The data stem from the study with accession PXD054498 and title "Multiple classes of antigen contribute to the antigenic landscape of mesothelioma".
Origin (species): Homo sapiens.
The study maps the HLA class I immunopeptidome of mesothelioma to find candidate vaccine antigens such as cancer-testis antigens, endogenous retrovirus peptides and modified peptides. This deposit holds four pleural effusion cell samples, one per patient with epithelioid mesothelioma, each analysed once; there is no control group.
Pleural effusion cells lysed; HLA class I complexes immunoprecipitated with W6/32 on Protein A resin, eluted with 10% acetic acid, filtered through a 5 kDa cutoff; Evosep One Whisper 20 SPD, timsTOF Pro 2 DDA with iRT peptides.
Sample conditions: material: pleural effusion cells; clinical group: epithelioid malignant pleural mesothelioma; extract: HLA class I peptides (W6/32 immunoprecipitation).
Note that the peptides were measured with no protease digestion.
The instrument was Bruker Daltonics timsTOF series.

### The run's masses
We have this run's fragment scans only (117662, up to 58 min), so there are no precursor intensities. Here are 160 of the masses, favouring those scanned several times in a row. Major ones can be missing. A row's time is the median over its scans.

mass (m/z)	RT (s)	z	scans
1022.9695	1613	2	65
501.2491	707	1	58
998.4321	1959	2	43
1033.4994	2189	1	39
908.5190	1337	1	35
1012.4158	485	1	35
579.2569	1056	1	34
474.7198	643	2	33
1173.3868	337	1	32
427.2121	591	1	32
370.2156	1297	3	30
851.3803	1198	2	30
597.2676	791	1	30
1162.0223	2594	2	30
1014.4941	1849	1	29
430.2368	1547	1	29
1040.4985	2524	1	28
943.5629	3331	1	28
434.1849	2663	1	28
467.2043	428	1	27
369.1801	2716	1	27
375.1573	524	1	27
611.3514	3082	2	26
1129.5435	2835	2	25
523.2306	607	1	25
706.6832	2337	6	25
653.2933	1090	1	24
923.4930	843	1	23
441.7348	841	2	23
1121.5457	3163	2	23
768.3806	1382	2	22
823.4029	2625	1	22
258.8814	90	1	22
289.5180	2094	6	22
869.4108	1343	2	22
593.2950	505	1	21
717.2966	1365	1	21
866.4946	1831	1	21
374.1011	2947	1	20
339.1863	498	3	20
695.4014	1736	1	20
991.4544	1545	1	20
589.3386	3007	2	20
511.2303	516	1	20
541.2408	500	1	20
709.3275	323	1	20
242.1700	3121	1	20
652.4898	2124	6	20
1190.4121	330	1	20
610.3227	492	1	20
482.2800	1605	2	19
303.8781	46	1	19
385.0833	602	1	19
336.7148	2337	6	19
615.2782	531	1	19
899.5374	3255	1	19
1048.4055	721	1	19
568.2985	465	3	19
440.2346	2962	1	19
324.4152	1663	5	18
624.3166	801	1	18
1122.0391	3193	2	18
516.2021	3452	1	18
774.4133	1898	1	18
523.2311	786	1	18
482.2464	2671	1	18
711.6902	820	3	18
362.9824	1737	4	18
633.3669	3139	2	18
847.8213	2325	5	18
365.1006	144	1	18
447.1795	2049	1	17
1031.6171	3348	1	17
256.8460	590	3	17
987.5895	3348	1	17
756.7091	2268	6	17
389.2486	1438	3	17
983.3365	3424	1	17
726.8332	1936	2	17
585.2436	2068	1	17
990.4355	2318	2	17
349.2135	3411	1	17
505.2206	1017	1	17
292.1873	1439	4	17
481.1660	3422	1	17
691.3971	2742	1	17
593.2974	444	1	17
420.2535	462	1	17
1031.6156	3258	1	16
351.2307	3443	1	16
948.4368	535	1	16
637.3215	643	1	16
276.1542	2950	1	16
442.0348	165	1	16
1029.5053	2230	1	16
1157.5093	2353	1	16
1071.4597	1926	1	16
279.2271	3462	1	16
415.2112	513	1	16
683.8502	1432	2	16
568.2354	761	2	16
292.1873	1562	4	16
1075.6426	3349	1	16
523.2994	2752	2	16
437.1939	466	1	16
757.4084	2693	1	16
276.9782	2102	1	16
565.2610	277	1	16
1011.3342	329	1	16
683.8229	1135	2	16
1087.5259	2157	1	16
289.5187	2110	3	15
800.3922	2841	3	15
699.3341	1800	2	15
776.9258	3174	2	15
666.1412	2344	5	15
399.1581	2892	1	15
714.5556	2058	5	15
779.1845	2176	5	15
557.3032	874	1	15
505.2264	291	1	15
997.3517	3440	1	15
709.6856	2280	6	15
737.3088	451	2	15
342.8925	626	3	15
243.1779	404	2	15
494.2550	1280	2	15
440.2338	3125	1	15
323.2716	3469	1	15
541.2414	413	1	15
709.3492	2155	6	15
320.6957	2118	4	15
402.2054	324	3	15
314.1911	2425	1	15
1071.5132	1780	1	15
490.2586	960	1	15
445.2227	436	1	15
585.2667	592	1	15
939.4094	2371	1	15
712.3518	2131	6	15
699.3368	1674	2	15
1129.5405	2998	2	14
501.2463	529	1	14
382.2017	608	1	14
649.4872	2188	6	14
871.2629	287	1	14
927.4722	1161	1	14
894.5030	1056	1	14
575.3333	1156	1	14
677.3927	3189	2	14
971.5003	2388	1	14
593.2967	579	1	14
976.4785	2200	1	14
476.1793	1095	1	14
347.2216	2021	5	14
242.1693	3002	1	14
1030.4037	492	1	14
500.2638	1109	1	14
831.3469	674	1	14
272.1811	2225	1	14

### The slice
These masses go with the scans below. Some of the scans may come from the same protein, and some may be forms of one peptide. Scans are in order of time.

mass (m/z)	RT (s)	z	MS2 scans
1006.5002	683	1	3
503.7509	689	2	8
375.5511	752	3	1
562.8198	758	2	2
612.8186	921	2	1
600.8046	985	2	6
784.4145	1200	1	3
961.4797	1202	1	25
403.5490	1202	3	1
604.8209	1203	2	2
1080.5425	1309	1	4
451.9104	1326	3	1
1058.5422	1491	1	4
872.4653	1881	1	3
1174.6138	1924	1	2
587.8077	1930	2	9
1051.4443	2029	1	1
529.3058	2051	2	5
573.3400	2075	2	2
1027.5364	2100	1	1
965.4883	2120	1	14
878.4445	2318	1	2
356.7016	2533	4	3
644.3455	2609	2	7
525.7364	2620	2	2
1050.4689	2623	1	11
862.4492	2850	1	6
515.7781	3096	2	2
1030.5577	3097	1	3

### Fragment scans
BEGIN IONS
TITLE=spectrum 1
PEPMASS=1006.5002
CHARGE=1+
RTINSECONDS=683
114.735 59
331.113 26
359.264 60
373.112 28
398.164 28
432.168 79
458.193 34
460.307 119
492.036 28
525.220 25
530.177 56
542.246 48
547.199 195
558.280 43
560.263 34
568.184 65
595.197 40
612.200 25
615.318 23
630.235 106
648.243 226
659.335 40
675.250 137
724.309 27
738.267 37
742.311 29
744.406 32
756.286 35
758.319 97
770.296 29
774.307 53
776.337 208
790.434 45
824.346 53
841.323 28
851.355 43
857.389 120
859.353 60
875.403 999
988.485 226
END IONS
Plausible peptides:
- SETNDTKVL - 99%
From: Keratin, type I cytoskeletal 18 (KRT18, P05783) (or a close relative)
Ion assignments: {"359.26": "y3 +KVL", "460.31": "y4 +T", "790.43": "y7 +TND", "432.17": "b4", "547.20": "b5 +D", "648.24": "b6 +T", "776.34": "b7 +K", "875.40": "b8 +V", "530.18": "b5-NH3", "630.24": "b6-H2O", "758.32": "b7-H2O", "857.39": "b8-H2O", "988.49": "precursor-H2O"}

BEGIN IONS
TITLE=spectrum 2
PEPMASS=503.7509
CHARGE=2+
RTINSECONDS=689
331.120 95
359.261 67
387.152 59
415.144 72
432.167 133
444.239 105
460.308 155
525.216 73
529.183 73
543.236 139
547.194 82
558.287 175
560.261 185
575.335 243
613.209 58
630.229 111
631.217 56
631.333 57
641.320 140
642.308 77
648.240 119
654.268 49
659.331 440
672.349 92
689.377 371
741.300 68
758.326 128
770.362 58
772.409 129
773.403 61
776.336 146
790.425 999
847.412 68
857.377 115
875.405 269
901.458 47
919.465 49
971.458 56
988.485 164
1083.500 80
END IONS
Same neutral mass as scan 1, at another charge and at about the same time. Recurring here: that scan's b4, b5, b6, b7, b8, y3, y4 and y7.
Plausible peptides:
- SETNDTKVL - 99%
From: Keratin, type I cytoskeletal 18 (KRT18, P05783) (or a close relative)
Ion assignments: {"359.26": "y3 +KVL", "460.31": "y4 +T", "575.34": "y5 +D", "689.38": "y6 +N", "790.43": "y7 +T", "919.47": "y8 +E", "432.17": "b4", "547.19": "b5 +D", "648.24": "b6 +T", "776.34": "b7 +K", "875.41": "b8 +V", "672.35": "y6-NH3", "772.41": "y7-H2O", "773.40": "y7-NH3", "901.46": "y8-H2O", "415.14": "b4-NH3", "529.18": "b5-H2O", "630.23": "b6-H2O", "631.22": "b6-NH3", "758.33": "b7-H2O", "847.41": "a8", "331.12": "int TND", "444.24": "int DTKV"}

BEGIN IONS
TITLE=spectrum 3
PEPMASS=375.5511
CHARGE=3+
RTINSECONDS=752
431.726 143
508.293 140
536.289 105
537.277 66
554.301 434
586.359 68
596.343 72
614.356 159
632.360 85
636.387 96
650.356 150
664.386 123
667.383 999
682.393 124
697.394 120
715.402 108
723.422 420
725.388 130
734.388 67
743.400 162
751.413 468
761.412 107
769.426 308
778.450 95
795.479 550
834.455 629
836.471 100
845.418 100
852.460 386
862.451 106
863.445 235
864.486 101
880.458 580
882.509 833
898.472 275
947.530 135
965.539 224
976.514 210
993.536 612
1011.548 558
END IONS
Plausible peptides:
- LESKIREHL - 99%
From: Keratin, type I cytoskeletal 18 (KRT18, P05783) (or a close relative)
Ion assignments: {"554.30": "y4", "667.38": "y5 +I", "795.48": "y6 +K", "882.51": "y7 +S", "1011.55": "y8 +E", "993.54": "b8", "536.29": "y4-H2O", "537.28": "y4-NH3", "650.36": "y5-NH3", "778.45": "y6-NH3", "976.51": "b8-NH3", "965.54": "a8"}

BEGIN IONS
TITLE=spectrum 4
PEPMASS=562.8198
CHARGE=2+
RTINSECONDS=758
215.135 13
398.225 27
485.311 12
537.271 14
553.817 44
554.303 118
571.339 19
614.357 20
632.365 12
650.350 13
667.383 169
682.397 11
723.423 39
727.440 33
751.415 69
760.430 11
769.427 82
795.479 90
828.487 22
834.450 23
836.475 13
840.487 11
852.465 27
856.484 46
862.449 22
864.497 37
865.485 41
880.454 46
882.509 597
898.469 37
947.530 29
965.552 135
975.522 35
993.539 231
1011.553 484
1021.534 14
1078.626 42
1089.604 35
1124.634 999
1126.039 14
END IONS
The same neutral mass as scan 3, in a different charge state and at about the same time. Recurring here: that scan's b8, y4, y5, y6, y7 and y8.
Plausible peptides:
- LESKIREHL - 99%
From: Keratin, type I cytoskeletal 18 (KRT18, P05783) (or a close relative)
Ion assignments: {"554.30": "y4", "667.38": "y5 +I", "795.48": "y6 +K", "882.51": "y7 +S", "1011.55": "y8 +E", "571.34": "b5", "727.44": "b6 +R", "856.48": "b7 +E", "993.54": "b8 +H", "537.27": "y4-NH3", "650.35": "y5-NH3", "864.50": "y7-H2O", "865.49": "y7-NH3", "975.52": "b8-H2O", "215.14": "a2", "828.49": "a7", "965.55": "a8", "553.82": "precursor-H2O²⁺", "1124.63": "precursor", "485.31": "int SKIR"}

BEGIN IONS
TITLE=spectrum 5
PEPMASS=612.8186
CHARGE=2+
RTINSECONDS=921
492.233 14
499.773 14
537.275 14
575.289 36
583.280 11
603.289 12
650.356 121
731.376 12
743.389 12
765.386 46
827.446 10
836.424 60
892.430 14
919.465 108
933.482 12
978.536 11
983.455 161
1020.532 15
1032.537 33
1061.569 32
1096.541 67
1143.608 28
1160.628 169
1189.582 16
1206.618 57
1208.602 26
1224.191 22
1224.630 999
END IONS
Plausible peptides:
- KIM(+15.99)ADIRAQY - 99%
From: Keratin, type I cytoskeletal 18 (KRT18, P05783) (or a close relative)
Ion assignments: {"537.28": "y4", "650.36": "y5 +I", "765.39": "y6 +D", "836.42": "y7 +A", "983.46": "y8 +M(+15.99)", "492.23": "y8²⁺", "1096.54": "y9 +I", "575.29": "b5", "919.47": "y8-CH4SO", "1032.54": "y9-CH4SO", "827.45": "b7-NH3", "1224.63": "precursor"}

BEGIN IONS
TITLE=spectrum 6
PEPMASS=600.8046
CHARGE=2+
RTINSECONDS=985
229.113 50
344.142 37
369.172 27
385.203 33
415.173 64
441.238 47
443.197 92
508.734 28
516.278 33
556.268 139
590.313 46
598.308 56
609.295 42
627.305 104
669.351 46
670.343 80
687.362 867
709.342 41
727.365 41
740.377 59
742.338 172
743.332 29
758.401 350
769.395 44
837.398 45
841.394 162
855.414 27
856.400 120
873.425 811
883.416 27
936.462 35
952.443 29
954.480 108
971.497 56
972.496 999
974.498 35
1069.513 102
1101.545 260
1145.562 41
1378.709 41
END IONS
Plausible peptides:
- VEVDAPKSQDL - 99%
From: Keratin, type I cytoskeletal 18 (KRT18, P05783) (or a close relative)
Ion assignments: {"590.31": "y5", "687.36": "y6 +P", "758.40": "y7 +A", "873.43": "y8 +D", "972.50": "y9 +V", "1101.55": "y10 +E", "229.11": "b2 +VE", "954.48": "b9", "1069.51": "b10 +D", "669.35": "y6-H2O", "670.34": "y6-NH3", "740.38": "y7-H2O", "855.41": "y8-H2O", "856.40": "y8-NH3", "936.46": "b9-H2O", "344.14": "int EVD", "415.17": "int EVDA", "441.24": "int PKSQ", "556.27": "int PKSQD"}

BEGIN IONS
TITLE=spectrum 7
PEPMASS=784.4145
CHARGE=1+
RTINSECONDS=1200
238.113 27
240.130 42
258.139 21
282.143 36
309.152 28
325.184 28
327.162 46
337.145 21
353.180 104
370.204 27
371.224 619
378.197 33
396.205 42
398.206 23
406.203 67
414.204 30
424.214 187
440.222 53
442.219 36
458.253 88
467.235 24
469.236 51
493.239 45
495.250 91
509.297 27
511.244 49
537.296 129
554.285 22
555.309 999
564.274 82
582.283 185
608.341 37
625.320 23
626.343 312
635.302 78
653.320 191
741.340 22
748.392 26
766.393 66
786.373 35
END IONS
Plausible peptides:
- SAAPSPAAL - 95%
From: 40-kDa huntingtin-associated protein (F8A1, P23610)
Ion assignments: {"371.22": "y4", "458.25": "y5 +S", "555.31": "y6 +P", "626.34": "y7 +A", "327.16": "b4", "511.24": "b6 +SP", "582.28": "b7 +A", "653.32": "b8 +A", "537.30": "y6-H2O", "608.34": "y7-H2O", "309.15": "b4-H2O", "493.24": "b6-H2O", "564.27": "b7-H2O", "635.30": "b8-H2O", "554.29": "a7", "625.32": "a8", "766.39": "precursor-H2O", "240.13": "int AAP", "282.14": "int PSP", "353.18": "int APSP", "424.21": "int PSPAA"}

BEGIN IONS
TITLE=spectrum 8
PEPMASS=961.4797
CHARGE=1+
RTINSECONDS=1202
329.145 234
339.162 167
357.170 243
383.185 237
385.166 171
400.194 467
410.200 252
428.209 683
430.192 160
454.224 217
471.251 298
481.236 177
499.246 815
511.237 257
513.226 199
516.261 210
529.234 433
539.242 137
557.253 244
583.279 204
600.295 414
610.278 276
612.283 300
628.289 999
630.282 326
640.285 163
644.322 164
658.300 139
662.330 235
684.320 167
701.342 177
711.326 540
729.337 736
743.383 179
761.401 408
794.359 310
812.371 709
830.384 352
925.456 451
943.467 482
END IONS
Plausible peptides:
- AEVGAAETTL - 99%
From: Keratin, type I cytoskeletal 18 (KRT18, P05783) (or a close relative)
Ion assignments: {"662.33": "y7", "761.40": "y8 +V", "357.17": "b4", "428.21": "b5 +A", "499.25": "b6 +A", "628.29": "b7 +E", "729.34": "b8 +T", "830.38": "b9 +T", "516.26": "y5-H2O", "644.32": "y7-H2O", "743.38": "y8-H2O", "410.20": "b5-H2O", "481.24": "b6-H2O", "610.28": "b7-H2O", "711.33": "b8-H2O", "812.37": "b9-H2O", "471.25": "a6", "600.30": "a7", "701.34": "a8", "943.47": "precursor-H2O", "329.15": "int GAAE"}

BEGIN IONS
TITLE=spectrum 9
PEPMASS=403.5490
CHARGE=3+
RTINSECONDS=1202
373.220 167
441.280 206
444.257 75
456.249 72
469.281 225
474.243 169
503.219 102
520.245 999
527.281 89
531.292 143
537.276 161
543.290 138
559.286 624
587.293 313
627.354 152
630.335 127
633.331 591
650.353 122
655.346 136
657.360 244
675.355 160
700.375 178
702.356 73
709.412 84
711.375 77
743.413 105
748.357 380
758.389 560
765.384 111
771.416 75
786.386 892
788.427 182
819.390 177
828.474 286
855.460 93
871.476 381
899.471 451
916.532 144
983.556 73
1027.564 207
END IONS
Relative to scan 5, the neutral mass is about 16.00 Da lighter. Recurring here: that scan's y4, y5 and y6. Shifted by that mass: scan 5's b5 to 559.29.
Plausible peptides:
- KIMADIRAQY - 99%
From: Keratin, type I cytoskeletal 18 (KRT18, P05783) (or a close relative)
Ion assignments: {"537.28": "y4", "650.35": "y5 +I", "765.38": "y6 +D", "373.22": "b3 +KIM", "444.26": "b4 +A", "559.29": "b5 +D", "828.47": "b7 +IR", "1027.56": "b9 +AQ", "520.25": "y4-NH3", "633.33": "y5-NH3", "748.36": "y6-NH3", "819.39": "y7-NH3", "655.35": "b6-NH3", "531.29": "a5", "456.25": "int ADIR", "469.28": "int IRAQ"}

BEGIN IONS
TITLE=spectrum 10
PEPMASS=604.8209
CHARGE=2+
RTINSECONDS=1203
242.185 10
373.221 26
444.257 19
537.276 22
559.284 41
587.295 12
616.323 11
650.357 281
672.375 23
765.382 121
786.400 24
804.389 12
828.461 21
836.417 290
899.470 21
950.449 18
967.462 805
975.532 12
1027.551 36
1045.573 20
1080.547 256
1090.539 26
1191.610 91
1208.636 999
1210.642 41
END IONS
The same neutral mass as scan 9, in a different charge state and at about the same time. The peaks in common include scan 9's b3, b4, b5, b7, b9, y4, y5 and y6.
Plausible peptides:
- KIMADIRAQY - 99%
From: Keratin, type I cytoskeletal 18 (KRT18, P05783) (or a close relative)
Ion assignments: {"537.28": "y4", "650.36": "y5 +I", "765.38": "y6 +D", "836.42": "y7 +A", "967.46": "y8 +M", "1080.55": "y9 +I", "242.19": "b2 +KI", "373.22": "b3 +M", "444.26": "b4 +A", "559.28": "b5 +D", "672.38": "b6 +I", "828.46": "b7 +R", "1027.55": "b9 +AQ", "950.45": "y8-NH3", "1208.64": "precursor"}

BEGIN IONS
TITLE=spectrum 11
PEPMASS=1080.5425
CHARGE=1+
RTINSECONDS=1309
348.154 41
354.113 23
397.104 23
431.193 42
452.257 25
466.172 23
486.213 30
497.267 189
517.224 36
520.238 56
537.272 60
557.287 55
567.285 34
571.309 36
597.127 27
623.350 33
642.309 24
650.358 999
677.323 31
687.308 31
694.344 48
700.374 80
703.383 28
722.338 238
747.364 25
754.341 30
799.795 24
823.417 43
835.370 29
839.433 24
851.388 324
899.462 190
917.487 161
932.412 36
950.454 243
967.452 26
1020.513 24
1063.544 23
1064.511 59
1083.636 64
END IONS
Compared with scan 9, this peptide measures about 128.09 Da lighter. Shared peaks include scan 9's y4 and y5. Moved by the same mass: scan 9's b5 to 431.19 (b4 here), b7 to 700.37 (b6 here), b9 to 899.46 (b8 here).
Plausible peptides:
- IMADIRAQY - 99%
From: Keratin, type I cytoskeletal 18 (KRT18, P05783) (or a close relative)
Ion assignments: {"537.27": "y4", "650.36": "y5 +I", "967.45": "y8 +MAD", "431.19": "b4", "700.37": "b6 +IR", "899.46": "b8 +AQ", "520.24": "y4-NH3", "747.36": "y6-H2O", "950.45": "y8-NH3"}

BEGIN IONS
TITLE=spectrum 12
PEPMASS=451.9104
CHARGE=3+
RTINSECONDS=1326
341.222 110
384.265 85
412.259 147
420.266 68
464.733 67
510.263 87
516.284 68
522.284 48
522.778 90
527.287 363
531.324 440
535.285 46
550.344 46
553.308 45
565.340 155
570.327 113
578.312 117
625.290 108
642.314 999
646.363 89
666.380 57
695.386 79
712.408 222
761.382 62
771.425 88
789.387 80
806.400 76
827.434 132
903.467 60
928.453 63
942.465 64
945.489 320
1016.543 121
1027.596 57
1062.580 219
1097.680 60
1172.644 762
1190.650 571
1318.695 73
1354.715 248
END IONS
Plausible peptides:
- RLAADDFRVKY - 99%
From: Keratin, type I cytoskeletal 18 (KRT18, P05783) (or a close relative)
Ion assignments: {"565.34": "y4", "712.41": "y5 +F", "827.43": "y6 +D", "942.47": "y7 +D", "341.22": "b3 +RLA", "412.26": "b4 +A", "527.29": "b5 +D", "642.31": "b6 +D", "789.39": "b7 +F", "945.49": "b8 +R", "522.78": "b9²⁺ +V", "1172.64": "b10 +K", "695.39": "y5-NH3", "510.26": "b5-NH3", "625.29": "b6-NH3", "928.45": "b8-NH3", "464.73": "b8-NH3²⁺", "578.31": "b10-NH3²⁺", "384.27": "a4", "761.38": "a7"}

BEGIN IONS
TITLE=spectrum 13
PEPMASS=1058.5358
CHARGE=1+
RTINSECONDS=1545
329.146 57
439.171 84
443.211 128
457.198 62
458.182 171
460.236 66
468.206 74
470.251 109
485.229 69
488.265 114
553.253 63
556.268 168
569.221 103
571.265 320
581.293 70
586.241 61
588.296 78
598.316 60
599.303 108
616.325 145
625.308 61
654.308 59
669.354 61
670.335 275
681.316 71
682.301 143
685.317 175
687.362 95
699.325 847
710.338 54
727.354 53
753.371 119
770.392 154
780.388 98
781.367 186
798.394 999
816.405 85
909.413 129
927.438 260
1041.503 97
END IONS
Plausible peptides:
- LEEAQQVEL - 99%
From: UDP-N-acetylhexosamine pyrophosphorylase (UAP1, Q16222)
Ion assignments: {"488.27": "y4", "616.33": "y5 +Q", "687.36": "y6 +A", "816.41": "y7 +E", "443.21": "b4", "571.27": "b5 +Q", "699.33": "b6 +Q", "798.39": "b7 +V", "927.44": "b8 +E", "470.25": "y4-H2O", "598.32": "y5-H2O", "599.30": "y5-NH3", "669.35": "y6-H2O", "670.34": "y6-NH3", "553.25": "b5-H2O", "681.32": "b6-H2O", "682.30": "b6-NH3", "780.39": "b7-H2O", "781.37": "b7-NH3", "770.39": "a7", "1041.50": "precursor-NH3", "329.15": "int EAQ", "457.20": "int EAQQ", "458.18": "int EEAQ", "485.23": "int QQVE"}

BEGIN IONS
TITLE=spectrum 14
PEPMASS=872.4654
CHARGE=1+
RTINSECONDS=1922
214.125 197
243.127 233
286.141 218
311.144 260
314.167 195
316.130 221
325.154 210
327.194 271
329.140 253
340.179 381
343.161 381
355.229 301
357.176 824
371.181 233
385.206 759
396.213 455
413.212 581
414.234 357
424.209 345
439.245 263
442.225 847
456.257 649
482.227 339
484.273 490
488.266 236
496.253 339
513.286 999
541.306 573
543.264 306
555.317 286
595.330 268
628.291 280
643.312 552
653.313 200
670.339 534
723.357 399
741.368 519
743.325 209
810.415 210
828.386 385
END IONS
Plausible peptides:
- LEAAVADAL - 99%
From: CLIP-associating protein 1 (CLASP1, Q7Z460)
Ion assignments: {"488.27": "y5", "243.13": "b2 +LE", "314.17": "b3 +A", "385.21": "b4 +A", "484.27": "b5 +V", "555.32": "b6 +A", "670.34": "b7 +D", "741.37": "b8 +A", "371.18": "y4-H2O", "541.31": "y6-H2O", "723.36": "b8-H2O", "286.14": "int VAD", "357.18": "int AVAD"}

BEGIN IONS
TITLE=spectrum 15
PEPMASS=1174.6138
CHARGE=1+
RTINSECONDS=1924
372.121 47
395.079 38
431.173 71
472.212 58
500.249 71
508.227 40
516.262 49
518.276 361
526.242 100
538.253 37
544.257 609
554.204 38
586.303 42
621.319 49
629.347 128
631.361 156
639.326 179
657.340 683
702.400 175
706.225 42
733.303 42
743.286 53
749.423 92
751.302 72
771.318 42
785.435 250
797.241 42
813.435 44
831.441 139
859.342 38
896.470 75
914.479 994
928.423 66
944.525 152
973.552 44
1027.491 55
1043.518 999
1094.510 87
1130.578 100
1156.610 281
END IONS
Plausible peptides:
- TEIEALKEEL - 99%
From: Keratin, type I cytoskeletal 18 (KRT18, P05783) (or a close relative)
Ion assignments: {"518.28": "y4", "631.36": "y5 +L", "702.40": "y6 +A", "831.44": "y7 +E", "944.53": "y8 +I", "544.26": "b5", "657.34": "b6 +L", "785.44": "b7 +K", "914.48": "b8 +E", "1043.52": "b9 +E", "813.44": "y7-H2O", "526.24": "b5-H2O", "639.33": "b6-H2O", "896.47": "b8-H2O", "516.26": "a5", "629.35": "a6", "1156.61": "precursor-H2O"}

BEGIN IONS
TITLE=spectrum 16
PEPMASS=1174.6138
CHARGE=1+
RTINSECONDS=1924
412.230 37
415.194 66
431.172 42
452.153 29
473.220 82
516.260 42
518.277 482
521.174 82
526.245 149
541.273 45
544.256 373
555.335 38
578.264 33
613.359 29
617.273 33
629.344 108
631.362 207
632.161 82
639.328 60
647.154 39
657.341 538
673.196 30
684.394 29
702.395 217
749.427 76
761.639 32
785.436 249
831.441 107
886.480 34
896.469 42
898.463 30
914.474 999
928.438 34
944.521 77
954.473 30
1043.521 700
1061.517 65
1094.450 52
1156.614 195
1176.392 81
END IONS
Same precursor as scan 15 and at about the same time. Recurring here: scan 15's b7, b8, b9, y4, y5, y6, y7 and y8.
Plausible peptides:
- TEIEALKEEL - 99%
From: Keratin, type I cytoskeletal 18 (KRT18, P05783) (or a close relative)
Ion assignments: {"518.28": "y4", "631.36": "y5 +L", "702.40": "y6 +A", "831.44": "y7 +E", "944.52": "y8 +I", "473.22": "b4", "544.26": "b5 +A", "657.34": "b6 +L", "785.44": "b7 +K", "914.47": "b8 +E", "1043.52": "b9 +E", "613.36": "y5-H2O", "684.39": "y6-H2O", "526.25": "b5-H2O", "639.33": "b6-H2O", "896.47": "b8-H2O", "516.26": "a5", "629.34": "a6", "886.48": "a8", "1156.61": "precursor-H2O"}

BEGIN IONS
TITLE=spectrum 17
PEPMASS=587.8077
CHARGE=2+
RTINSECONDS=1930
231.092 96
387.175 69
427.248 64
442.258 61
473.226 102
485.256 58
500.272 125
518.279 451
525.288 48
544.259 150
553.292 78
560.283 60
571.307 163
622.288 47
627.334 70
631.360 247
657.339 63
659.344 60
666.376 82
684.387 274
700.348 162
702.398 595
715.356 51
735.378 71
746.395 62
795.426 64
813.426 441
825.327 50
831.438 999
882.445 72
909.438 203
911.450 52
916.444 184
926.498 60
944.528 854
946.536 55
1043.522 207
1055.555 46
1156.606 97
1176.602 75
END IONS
The same neutral mass as scan 15, at another charge and at about the same time. Shared peaks include scan 15's b5, b6, b9, y4, y5, y6, y7 and y8.
Plausible peptides:
- TEIEALKEEL - 99%
From: Keratin, type I cytoskeletal 18 (KRT18, P05783) (or a close relative)
Ion assignments: {"518.28": "y4", "631.36": "y5 +L", "702.40": "y6 +A", "831.44": "y7 +E", "944.53": "y8 +I", "231.09": "b2 +TE", "473.23": "b4 +IE", "544.26": "b5 +A", "657.34": "b6 +L", "1043.52": "b9 +KEE", "500.27": "y4-H2O", "684.39": "y6-H2O", "813.43": "y7-H2O", "926.50": "y8-H2O", "1055.56": "y9-H2O", "427.25": "int IEAL", "442.26": "int EALK"}
Looks chimeric with: FLEQVHQLY, 2+, precursor 588.80. Ions: y4 560.28, y5 659.34, b7 882.45, y7 916.44

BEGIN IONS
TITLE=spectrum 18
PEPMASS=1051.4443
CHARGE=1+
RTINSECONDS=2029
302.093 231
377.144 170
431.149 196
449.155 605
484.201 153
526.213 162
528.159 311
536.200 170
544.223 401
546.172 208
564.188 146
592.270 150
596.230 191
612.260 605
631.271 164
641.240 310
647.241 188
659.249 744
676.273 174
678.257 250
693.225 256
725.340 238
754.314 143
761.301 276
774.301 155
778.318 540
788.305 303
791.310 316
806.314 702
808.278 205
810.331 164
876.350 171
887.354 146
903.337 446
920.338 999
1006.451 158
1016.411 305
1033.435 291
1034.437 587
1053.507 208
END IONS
Plausible peptides:
- LEDGEDFNL - 99%
From: Keratin, type I cytoskeletal 18 (KRT18, P05783) (or a close relative)
Ion assignments: {"544.22": "b5", "659.25": "b6 +D", "806.31": "b7 +F", "920.34": "b8 +N", "676.27": "y6-H2O", "791.31": "y7-H2O", "526.21": "b5-H2O", "641.24": "b6-H2O", "788.31": "b7-H2O", "903.34": "b8-NH3", "778.32": "a7", "1033.44": "precursor-H2O", "1034.44": "precursor-NH3", "302.09": "int EDG", "377.14": "int DFN"}

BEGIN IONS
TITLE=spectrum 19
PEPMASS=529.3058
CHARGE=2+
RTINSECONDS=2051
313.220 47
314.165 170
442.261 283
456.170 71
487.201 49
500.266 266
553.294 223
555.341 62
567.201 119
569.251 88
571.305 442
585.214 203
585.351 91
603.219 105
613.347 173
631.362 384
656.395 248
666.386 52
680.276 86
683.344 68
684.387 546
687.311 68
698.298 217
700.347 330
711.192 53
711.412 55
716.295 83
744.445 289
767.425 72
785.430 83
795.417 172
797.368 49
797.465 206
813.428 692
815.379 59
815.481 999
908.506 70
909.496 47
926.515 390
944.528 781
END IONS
Plausible peptides:
- IEALKEELL - 99%
From: Keratin, type I cytoskeletal 18 (KRT18, P05783) (or a close relative)
Ion assignments: {"631.36": "y5", "744.45": "y6 +L", "815.48": "y7 +A", "944.53": "y8 +E", "314.17": "b3 +IEA", "555.34": "b5 +LK", "684.39": "b6 +E", "813.43": "b7 +E", "926.52": "b8 +L", "613.35": "y5-H2O", "797.47": "y7-H2O", "795.42": "b7-H2O", "908.51": "b8-H2O", "656.40": "a6", "785.43": "a7", "313.22": "int ALK", "442.26": "int EALK", "500.27": "int LKEE", "909.50": "b8-H2O isotope"}

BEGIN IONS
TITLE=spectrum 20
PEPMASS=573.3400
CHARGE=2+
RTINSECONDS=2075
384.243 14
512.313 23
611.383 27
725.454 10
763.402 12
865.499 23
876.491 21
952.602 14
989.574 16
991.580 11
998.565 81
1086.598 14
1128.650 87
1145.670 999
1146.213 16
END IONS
Plausible peptides:
- RILEVRNVF - 90%
From: Small ribosomal subunit protein uS5m (MRPS5, P82675)
Ion assignments: {"763.40": "y6", "876.49": "y7 +L", "989.57": "y8 +I", "512.31": "b4", "611.38": "b5 +V", "384.24": "b6²⁺ +R", "1145.67": "precursor"}

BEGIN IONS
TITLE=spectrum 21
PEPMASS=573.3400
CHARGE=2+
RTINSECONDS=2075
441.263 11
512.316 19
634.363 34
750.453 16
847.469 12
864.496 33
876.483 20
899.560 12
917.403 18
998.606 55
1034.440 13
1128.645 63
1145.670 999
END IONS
Plausible peptides:
- RILEVRNVF - 90%
From: Small ribosomal subunit protein uS5m (MRPS5, P82675)
Ion assignments: {"634.36": "y5", "876.48": "y7 +LE", "512.32": "b4", "441.26": "b7²⁺ +VRN", "750.45": "b6-NH3", "864.50": "b7-NH3", "1145.67": "precursor"}

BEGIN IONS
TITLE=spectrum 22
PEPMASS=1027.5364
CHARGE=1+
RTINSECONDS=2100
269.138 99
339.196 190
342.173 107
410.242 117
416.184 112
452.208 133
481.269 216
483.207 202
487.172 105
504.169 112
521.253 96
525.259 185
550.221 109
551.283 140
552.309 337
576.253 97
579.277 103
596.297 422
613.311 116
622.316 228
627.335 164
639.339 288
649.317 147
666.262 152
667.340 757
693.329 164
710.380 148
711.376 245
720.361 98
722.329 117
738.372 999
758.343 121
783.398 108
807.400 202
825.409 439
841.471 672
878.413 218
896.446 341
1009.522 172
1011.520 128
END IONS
Plausible peptides:
- GEPLQAAASAL - 99%
From: 40-kDa huntingtin-associated protein (F8A1, P23610)
Ion assignments: {"841.47": "y9", "525.26": "b5", "596.30": "b6 +A", "667.34": "b7 +A", "738.37": "b8 +A", "825.41": "b9 +S", "896.45": "b10 +A", "613.31": "y7-H2O", "579.28": "b6-NH3", "649.32": "b7-H2O", "720.36": "b8-H2O", "807.40": "b9-H2O", "878.41": "b10-H2O", "639.34": "a7", "710.38": "a8", "1009.52": "precursor-H2O", "339.20": "int PLQ", "342.17": "int QAAA", "410.24": "int PLQA", "481.27": "int PLQAA", "552.31": "int PLQAAA"}

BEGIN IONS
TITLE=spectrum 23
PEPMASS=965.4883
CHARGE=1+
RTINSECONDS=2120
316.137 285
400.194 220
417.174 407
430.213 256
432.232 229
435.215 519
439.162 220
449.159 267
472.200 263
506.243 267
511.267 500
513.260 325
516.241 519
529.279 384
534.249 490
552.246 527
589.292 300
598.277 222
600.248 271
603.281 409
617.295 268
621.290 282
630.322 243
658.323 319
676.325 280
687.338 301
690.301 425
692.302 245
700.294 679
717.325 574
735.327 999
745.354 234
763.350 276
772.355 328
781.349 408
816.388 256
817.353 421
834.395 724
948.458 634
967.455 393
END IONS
Plausible peptides:
- TTPFSSAAAL - 95%
From: CLIP-associating protein 1 (CLASP1, Q7Z460)
Ion assignments: {"432.23": "y5", "534.25": "b5", "621.29": "b6 +S", "692.30": "b7 +A", "763.35": "b8 +A", "834.40": "b9 +A", "516.24": "b5-H2O", "603.28": "b6-H2O", "745.35": "b8-H2O", "816.39": "b9-H2O", "948.46": "precursor-NH3"}

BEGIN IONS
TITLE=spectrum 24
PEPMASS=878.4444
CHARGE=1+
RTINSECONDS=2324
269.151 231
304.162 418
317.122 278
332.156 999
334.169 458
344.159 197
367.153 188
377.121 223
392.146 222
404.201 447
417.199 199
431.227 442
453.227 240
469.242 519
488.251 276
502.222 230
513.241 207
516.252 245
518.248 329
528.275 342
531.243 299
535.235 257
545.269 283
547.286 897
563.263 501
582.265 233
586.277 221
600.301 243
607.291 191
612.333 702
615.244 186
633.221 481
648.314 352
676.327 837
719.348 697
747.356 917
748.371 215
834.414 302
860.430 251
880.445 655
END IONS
Plausible peptides:
- M(+15.99)AIVGGMAL - 99%
From: Mitochondrial fission 1 protein (FIS1, Q9Y3D6)
Ion assignments: {"334.17": "y3 +MAL", "547.29": "y6 +VGG", "332.16": "b3 +M(+15.99)AI", "431.23": "b4 +V", "488.25": "b5 +G", "545.27": "b6 +G", "676.33": "b7 +M", "747.36": "b8 +A", "304.16": "a3", "648.31": "a7", "719.35": "a8", "860.43": "precursor-H2O", "317.12": "int GGMA", "748.37": "b8 isotope"}

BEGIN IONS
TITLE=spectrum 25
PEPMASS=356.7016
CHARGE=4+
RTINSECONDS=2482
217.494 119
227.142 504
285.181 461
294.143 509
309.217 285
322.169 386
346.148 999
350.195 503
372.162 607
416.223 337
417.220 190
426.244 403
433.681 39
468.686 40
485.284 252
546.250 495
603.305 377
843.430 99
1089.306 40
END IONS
Plausible peptides: not identified

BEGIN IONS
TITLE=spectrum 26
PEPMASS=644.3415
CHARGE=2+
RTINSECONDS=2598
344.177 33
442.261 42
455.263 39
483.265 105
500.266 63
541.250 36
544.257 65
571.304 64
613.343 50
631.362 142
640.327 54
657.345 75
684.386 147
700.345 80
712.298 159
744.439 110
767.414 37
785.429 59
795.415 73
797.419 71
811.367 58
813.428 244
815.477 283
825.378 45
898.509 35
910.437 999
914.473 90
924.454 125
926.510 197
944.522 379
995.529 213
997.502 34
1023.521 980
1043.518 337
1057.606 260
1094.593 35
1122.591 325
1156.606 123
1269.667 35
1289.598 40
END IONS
Against scan 15, the neutral mass is about 113.06 Da heavier. The peaks in common include that scan's b5, b6, b7, b8 and b9. Shifted by that mass: that scan's y5 to 744.44 (y6 here), y6 to 815.48 (y7 here), y7 to 944.52 (y8 here), y8 to 1057.61 (y9 here).
Plausible peptides:
- TEIEALKEELL - 90%
From: Keratin, type I cytoskeletal 18 (KRT18, P05783) (or a close relative)
Ion assignments: {"631.36": "y5", "744.44": "y6 +L", "815.48": "y7 +A", "944.52": "y8 +E", "1057.61": "y9 +I", "344.18": "b3 +TEI", "544.26": "b5 +EA", "657.35": "b6 +L", "785.43": "b7 +K", "914.47": "b8 +E", "1043.52": "b9 +E", "1156.61": "b10 +L", "613.34": "y5-H2O", "926.51": "y8-H2O", "767.41": "b7-H2O", "442.26": "int EALK", "500.27": "int LKEE"}

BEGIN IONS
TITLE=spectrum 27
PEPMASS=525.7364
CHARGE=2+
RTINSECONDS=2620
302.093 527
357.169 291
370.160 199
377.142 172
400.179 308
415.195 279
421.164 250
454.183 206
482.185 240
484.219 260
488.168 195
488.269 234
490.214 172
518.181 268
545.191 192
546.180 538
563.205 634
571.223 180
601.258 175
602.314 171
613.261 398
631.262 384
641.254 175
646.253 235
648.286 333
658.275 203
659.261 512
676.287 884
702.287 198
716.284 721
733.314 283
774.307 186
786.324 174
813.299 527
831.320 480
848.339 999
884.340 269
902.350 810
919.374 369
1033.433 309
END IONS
Plausible peptides:
- GEDFNLGDAL - 99%
From: Keratin, type I cytoskeletal 18 (KRT18, P05783) (or a close relative)
Ion assignments: {"488.27": "y5", "602.31": "y6 +N", "302.09": "b3 +GED", "563.21": "b5 +FN", "676.29": "b6 +L", "733.31": "b7 +G", "848.34": "b8 +D", "919.37": "b9 +A", "357.17": "y4-H2O", "545.19": "b5-H2O", "546.18": "b5-NH3", "658.28": "b6-H2O", "659.26": "b6-NH3", "716.28": "b7-NH3", "831.32": "b8-NH3", "902.35": "b9-NH3", "648.29": "a6", "377.14": "int DFN", "400.18": "int NLGD"}

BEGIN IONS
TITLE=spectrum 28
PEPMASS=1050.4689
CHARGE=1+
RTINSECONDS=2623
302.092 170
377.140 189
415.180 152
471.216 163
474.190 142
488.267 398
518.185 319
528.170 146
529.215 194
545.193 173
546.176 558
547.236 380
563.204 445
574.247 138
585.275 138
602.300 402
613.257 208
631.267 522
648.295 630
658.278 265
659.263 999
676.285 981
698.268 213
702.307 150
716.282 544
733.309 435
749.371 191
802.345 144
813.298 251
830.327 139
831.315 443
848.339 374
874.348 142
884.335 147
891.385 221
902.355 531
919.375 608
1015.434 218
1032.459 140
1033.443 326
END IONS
Same neutral mass as scan 27, in a different charge state and at about the same time. Shared peaks include scan 27's b3, b5, b6, b7, b8, b9, y5 and y6.
Plausible peptides:
- GEDFNLGDAL - 99%
From: Keratin, type I cytoskeletal 18 (KRT18, P05783) (or a close relative)
Ion assignments: {"488.27": "y5", "602.30": "y6 +N", "749.37": "y7 +F", "302.09": "b3 +GED", "563.20": "b5 +FN", "676.29": "b6 +L", "733.31": "b7 +G", "848.34": "b8 +D", "919.38": "b9 +A", "585.28": "y6-NH3", "545.19": "b5-H2O", "546.18": "b5-NH3", "658.28": "b6-H2O", "659.26": "b6-NH3", "716.28": "b7-NH3", "830.33": "b8-H2O", "831.32": "b8-NH3", "902.36": "b9-NH3", "648.30": "a6", "891.39": "a9", "1032.46": "precursor-H2O", "1033.44": "precursor-NH3", "377.14": "int DFN"}

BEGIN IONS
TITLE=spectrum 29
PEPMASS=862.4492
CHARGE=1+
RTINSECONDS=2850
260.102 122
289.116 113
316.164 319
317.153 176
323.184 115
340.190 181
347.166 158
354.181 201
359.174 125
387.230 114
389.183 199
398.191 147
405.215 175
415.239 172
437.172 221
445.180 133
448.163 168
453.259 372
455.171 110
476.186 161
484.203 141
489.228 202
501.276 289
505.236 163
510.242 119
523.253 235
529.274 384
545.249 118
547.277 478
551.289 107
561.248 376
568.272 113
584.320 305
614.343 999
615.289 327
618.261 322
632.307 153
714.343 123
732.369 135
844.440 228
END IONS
Relative to scan 24, the neutral mass is about 16.00 Da lighter. The peaks in common include scan 24's y6. Moved by the same mass: scan 24's b3 to 316.16, b4 to 415.24, b6 to 529.27.
Plausible peptides:
- MAIVGGMAL - 90%
From: Mitochondrial fission 1 protein (FIS1, Q9Y3D6)
Ion assignments: {"547.28": "y6", "316.16": "b3 +MAI", "415.24": "b4 +V", "529.27": "b6 +GG", "844.44": "precursor-H2O"}

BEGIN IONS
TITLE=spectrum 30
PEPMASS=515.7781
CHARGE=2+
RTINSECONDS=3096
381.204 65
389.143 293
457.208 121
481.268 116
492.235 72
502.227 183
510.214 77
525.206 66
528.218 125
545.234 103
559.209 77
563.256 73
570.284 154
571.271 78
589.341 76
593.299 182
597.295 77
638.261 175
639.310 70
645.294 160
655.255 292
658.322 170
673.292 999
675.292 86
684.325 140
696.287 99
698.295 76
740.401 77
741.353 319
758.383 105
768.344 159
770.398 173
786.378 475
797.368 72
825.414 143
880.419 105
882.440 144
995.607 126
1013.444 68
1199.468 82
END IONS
Plausible peptides:
- MEQLNGILL - 98%
From: Keratin, type I cytoskeletal 18 (KRT18, P05783) (or a close relative)
Ion assignments: {"389.14": "b3 +MEQ", "502.23": "b4 +L", "673.29": "b6 +NG", "786.38": "b7 +I", "768.34": "b7-H2O", "882.44": "b8-NH3", "645.29": "a6", "758.38": "a7"}

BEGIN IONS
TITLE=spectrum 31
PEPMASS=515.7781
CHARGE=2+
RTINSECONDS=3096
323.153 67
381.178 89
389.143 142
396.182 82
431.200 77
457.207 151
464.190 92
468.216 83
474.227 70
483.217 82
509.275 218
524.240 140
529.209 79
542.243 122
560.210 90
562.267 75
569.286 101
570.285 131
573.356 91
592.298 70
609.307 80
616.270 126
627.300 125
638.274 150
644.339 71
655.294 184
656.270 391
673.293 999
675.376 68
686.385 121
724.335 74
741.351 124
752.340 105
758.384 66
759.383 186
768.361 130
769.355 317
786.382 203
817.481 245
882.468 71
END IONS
Same precursor as scan 30 and at about the same time. Recurring here: that scan's b3, b6 and b7.
Plausible peptides:
- MEQLNGILL - 98%
From: Keratin, type I cytoskeletal 18 (KRT18, P05783) (or a close relative)
Ion assignments: {"389.14": "b3 +MEQ", "616.27": "b5 +LN", "673.29": "b6 +G", "786.38": "b7 +I", "655.29": "b6-H2O", "656.27": "b6-NH3", "768.36": "b7-H2O", "769.36": "b7-NH3", "882.47": "b8-NH3", "758.38": "a7"}

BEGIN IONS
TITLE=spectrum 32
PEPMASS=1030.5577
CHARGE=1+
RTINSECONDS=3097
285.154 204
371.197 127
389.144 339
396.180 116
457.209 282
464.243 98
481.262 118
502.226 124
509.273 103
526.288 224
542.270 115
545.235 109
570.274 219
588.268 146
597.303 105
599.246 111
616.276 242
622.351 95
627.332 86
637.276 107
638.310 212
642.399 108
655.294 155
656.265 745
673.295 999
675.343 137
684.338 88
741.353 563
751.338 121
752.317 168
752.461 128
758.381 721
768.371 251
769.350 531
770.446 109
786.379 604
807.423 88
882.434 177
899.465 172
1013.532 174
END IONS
Same neutral mass as scan 30, in a different charge state and at about the same time. Shared peaks include that scan's b3, b4, b6 and b7.
Plausible peptides:
- MEQLNGILL - 99%
From: Keratin, type I cytoskeletal 18 (KRT18, P05783) (or a close relative)
Ion assignments: {"389.14": "b3 +MEQ", "502.23": "b4 +L", "616.28": "b5 +N", "673.30": "b6 +G", "786.38": "b7 +I", "899.47": "b8 +L", "599.25": "b5-NH3", "655.29": "b6-H2O", "656.27": "b6-NH3", "768.37": "b7-H2O", "769.35": "b7-NH3", "882.43": "b8-NH3", "758.38": "a7", "1013.53": "precursor-NH3", "285.15": "int LNG", "371.20": "int EQL"}

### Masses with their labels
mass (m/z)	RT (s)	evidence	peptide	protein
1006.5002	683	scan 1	SETNDTKVL	KRT18 (or a close relative)
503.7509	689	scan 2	SETNDTKVL	KRT18 (or a close relative)
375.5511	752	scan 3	LESKIREHL	KRT18 (or a close relative)
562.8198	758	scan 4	LESKIREHL	KRT18 (or a close relative)
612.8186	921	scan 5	KIM(+15.99)ADIRAQY	KRT18 (or a close relative)
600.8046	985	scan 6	VEVDAPKSQDL	KRT18 (or a close relative)
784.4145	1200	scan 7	SAAPSPAAL	F8A1
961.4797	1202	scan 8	AEVGAAETTL	KRT18 (or a close relative)
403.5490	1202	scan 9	KIMADIRAQY	KRT18 (or a close relative)
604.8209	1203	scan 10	KIMADIRAQY	KRT18 (or a close relative)
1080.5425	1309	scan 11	IMADIRAQY	KRT18 (or a close relative)
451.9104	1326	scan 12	RLAADDFRVKY	KRT18 (or a close relative)
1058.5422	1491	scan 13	LEEAQQVEL	UAP1
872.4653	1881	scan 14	LEAAVADAL	CLASP1
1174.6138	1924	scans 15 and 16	TEIEALKEEL	KRT18 (or a close relative)
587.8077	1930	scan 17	TEIEALKEEL	KRT18 (or a close relative)
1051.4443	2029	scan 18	LEDGEDFNL	KRT18 (or a close relative)
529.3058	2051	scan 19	IEALKEELL	KRT18 (or a close relative)
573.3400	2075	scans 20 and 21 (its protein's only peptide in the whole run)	RILEVRNVF	MRPS5 (rests on one peptide)
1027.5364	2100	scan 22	GEPLQAAASAL	F8A1
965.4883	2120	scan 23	TTPFSSAAAL	CLASP1
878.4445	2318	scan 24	M(+15.99)AIVGGMAL	FIS1
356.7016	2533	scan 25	unlabelled	-
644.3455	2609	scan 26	TEIEALKEELL	KRT18 (or a close relative)
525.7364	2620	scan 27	GEDFNLGDAL	KRT18 (or a close relative)
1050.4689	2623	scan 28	GEDFNLGDAL	KRT18 (or a close relative)
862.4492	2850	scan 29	MAIVGGMAL	FIS1
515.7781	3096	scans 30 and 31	MEQLNGILL	KRT18 (or a close relative)
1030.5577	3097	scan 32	MEQLNGILL	KRT18 (or a close relative)

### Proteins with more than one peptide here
- Scans 1, 2, 3, 4, 5, 6, 8, 9, 10, 11, 12, 15, 16, 17, 18, 19, 26, 27, 28, 30, 31 and 32: 13 peptides of Keratin, type I cytoskeletal 18 (KRT18, P05783). These scans cover residues 108-116, 158-168, 201-211, 235-245, 247-256, 287-296, 335-343, 384-396 and 420-428 of its 430 residues.
- Scans 7 and 22: 2 peptides of 40-kDa huntingtin-associated protein (F8A1, P23610). These scans cover residues 115-125 and 251-259 of its 371 residues.
- Scans 14 and 23: 2 peptides of CLIP-associating protein 1 (CLASP1, Q7Z460). These scans cover residues 620-629 and 800-808 of its 1538 residues.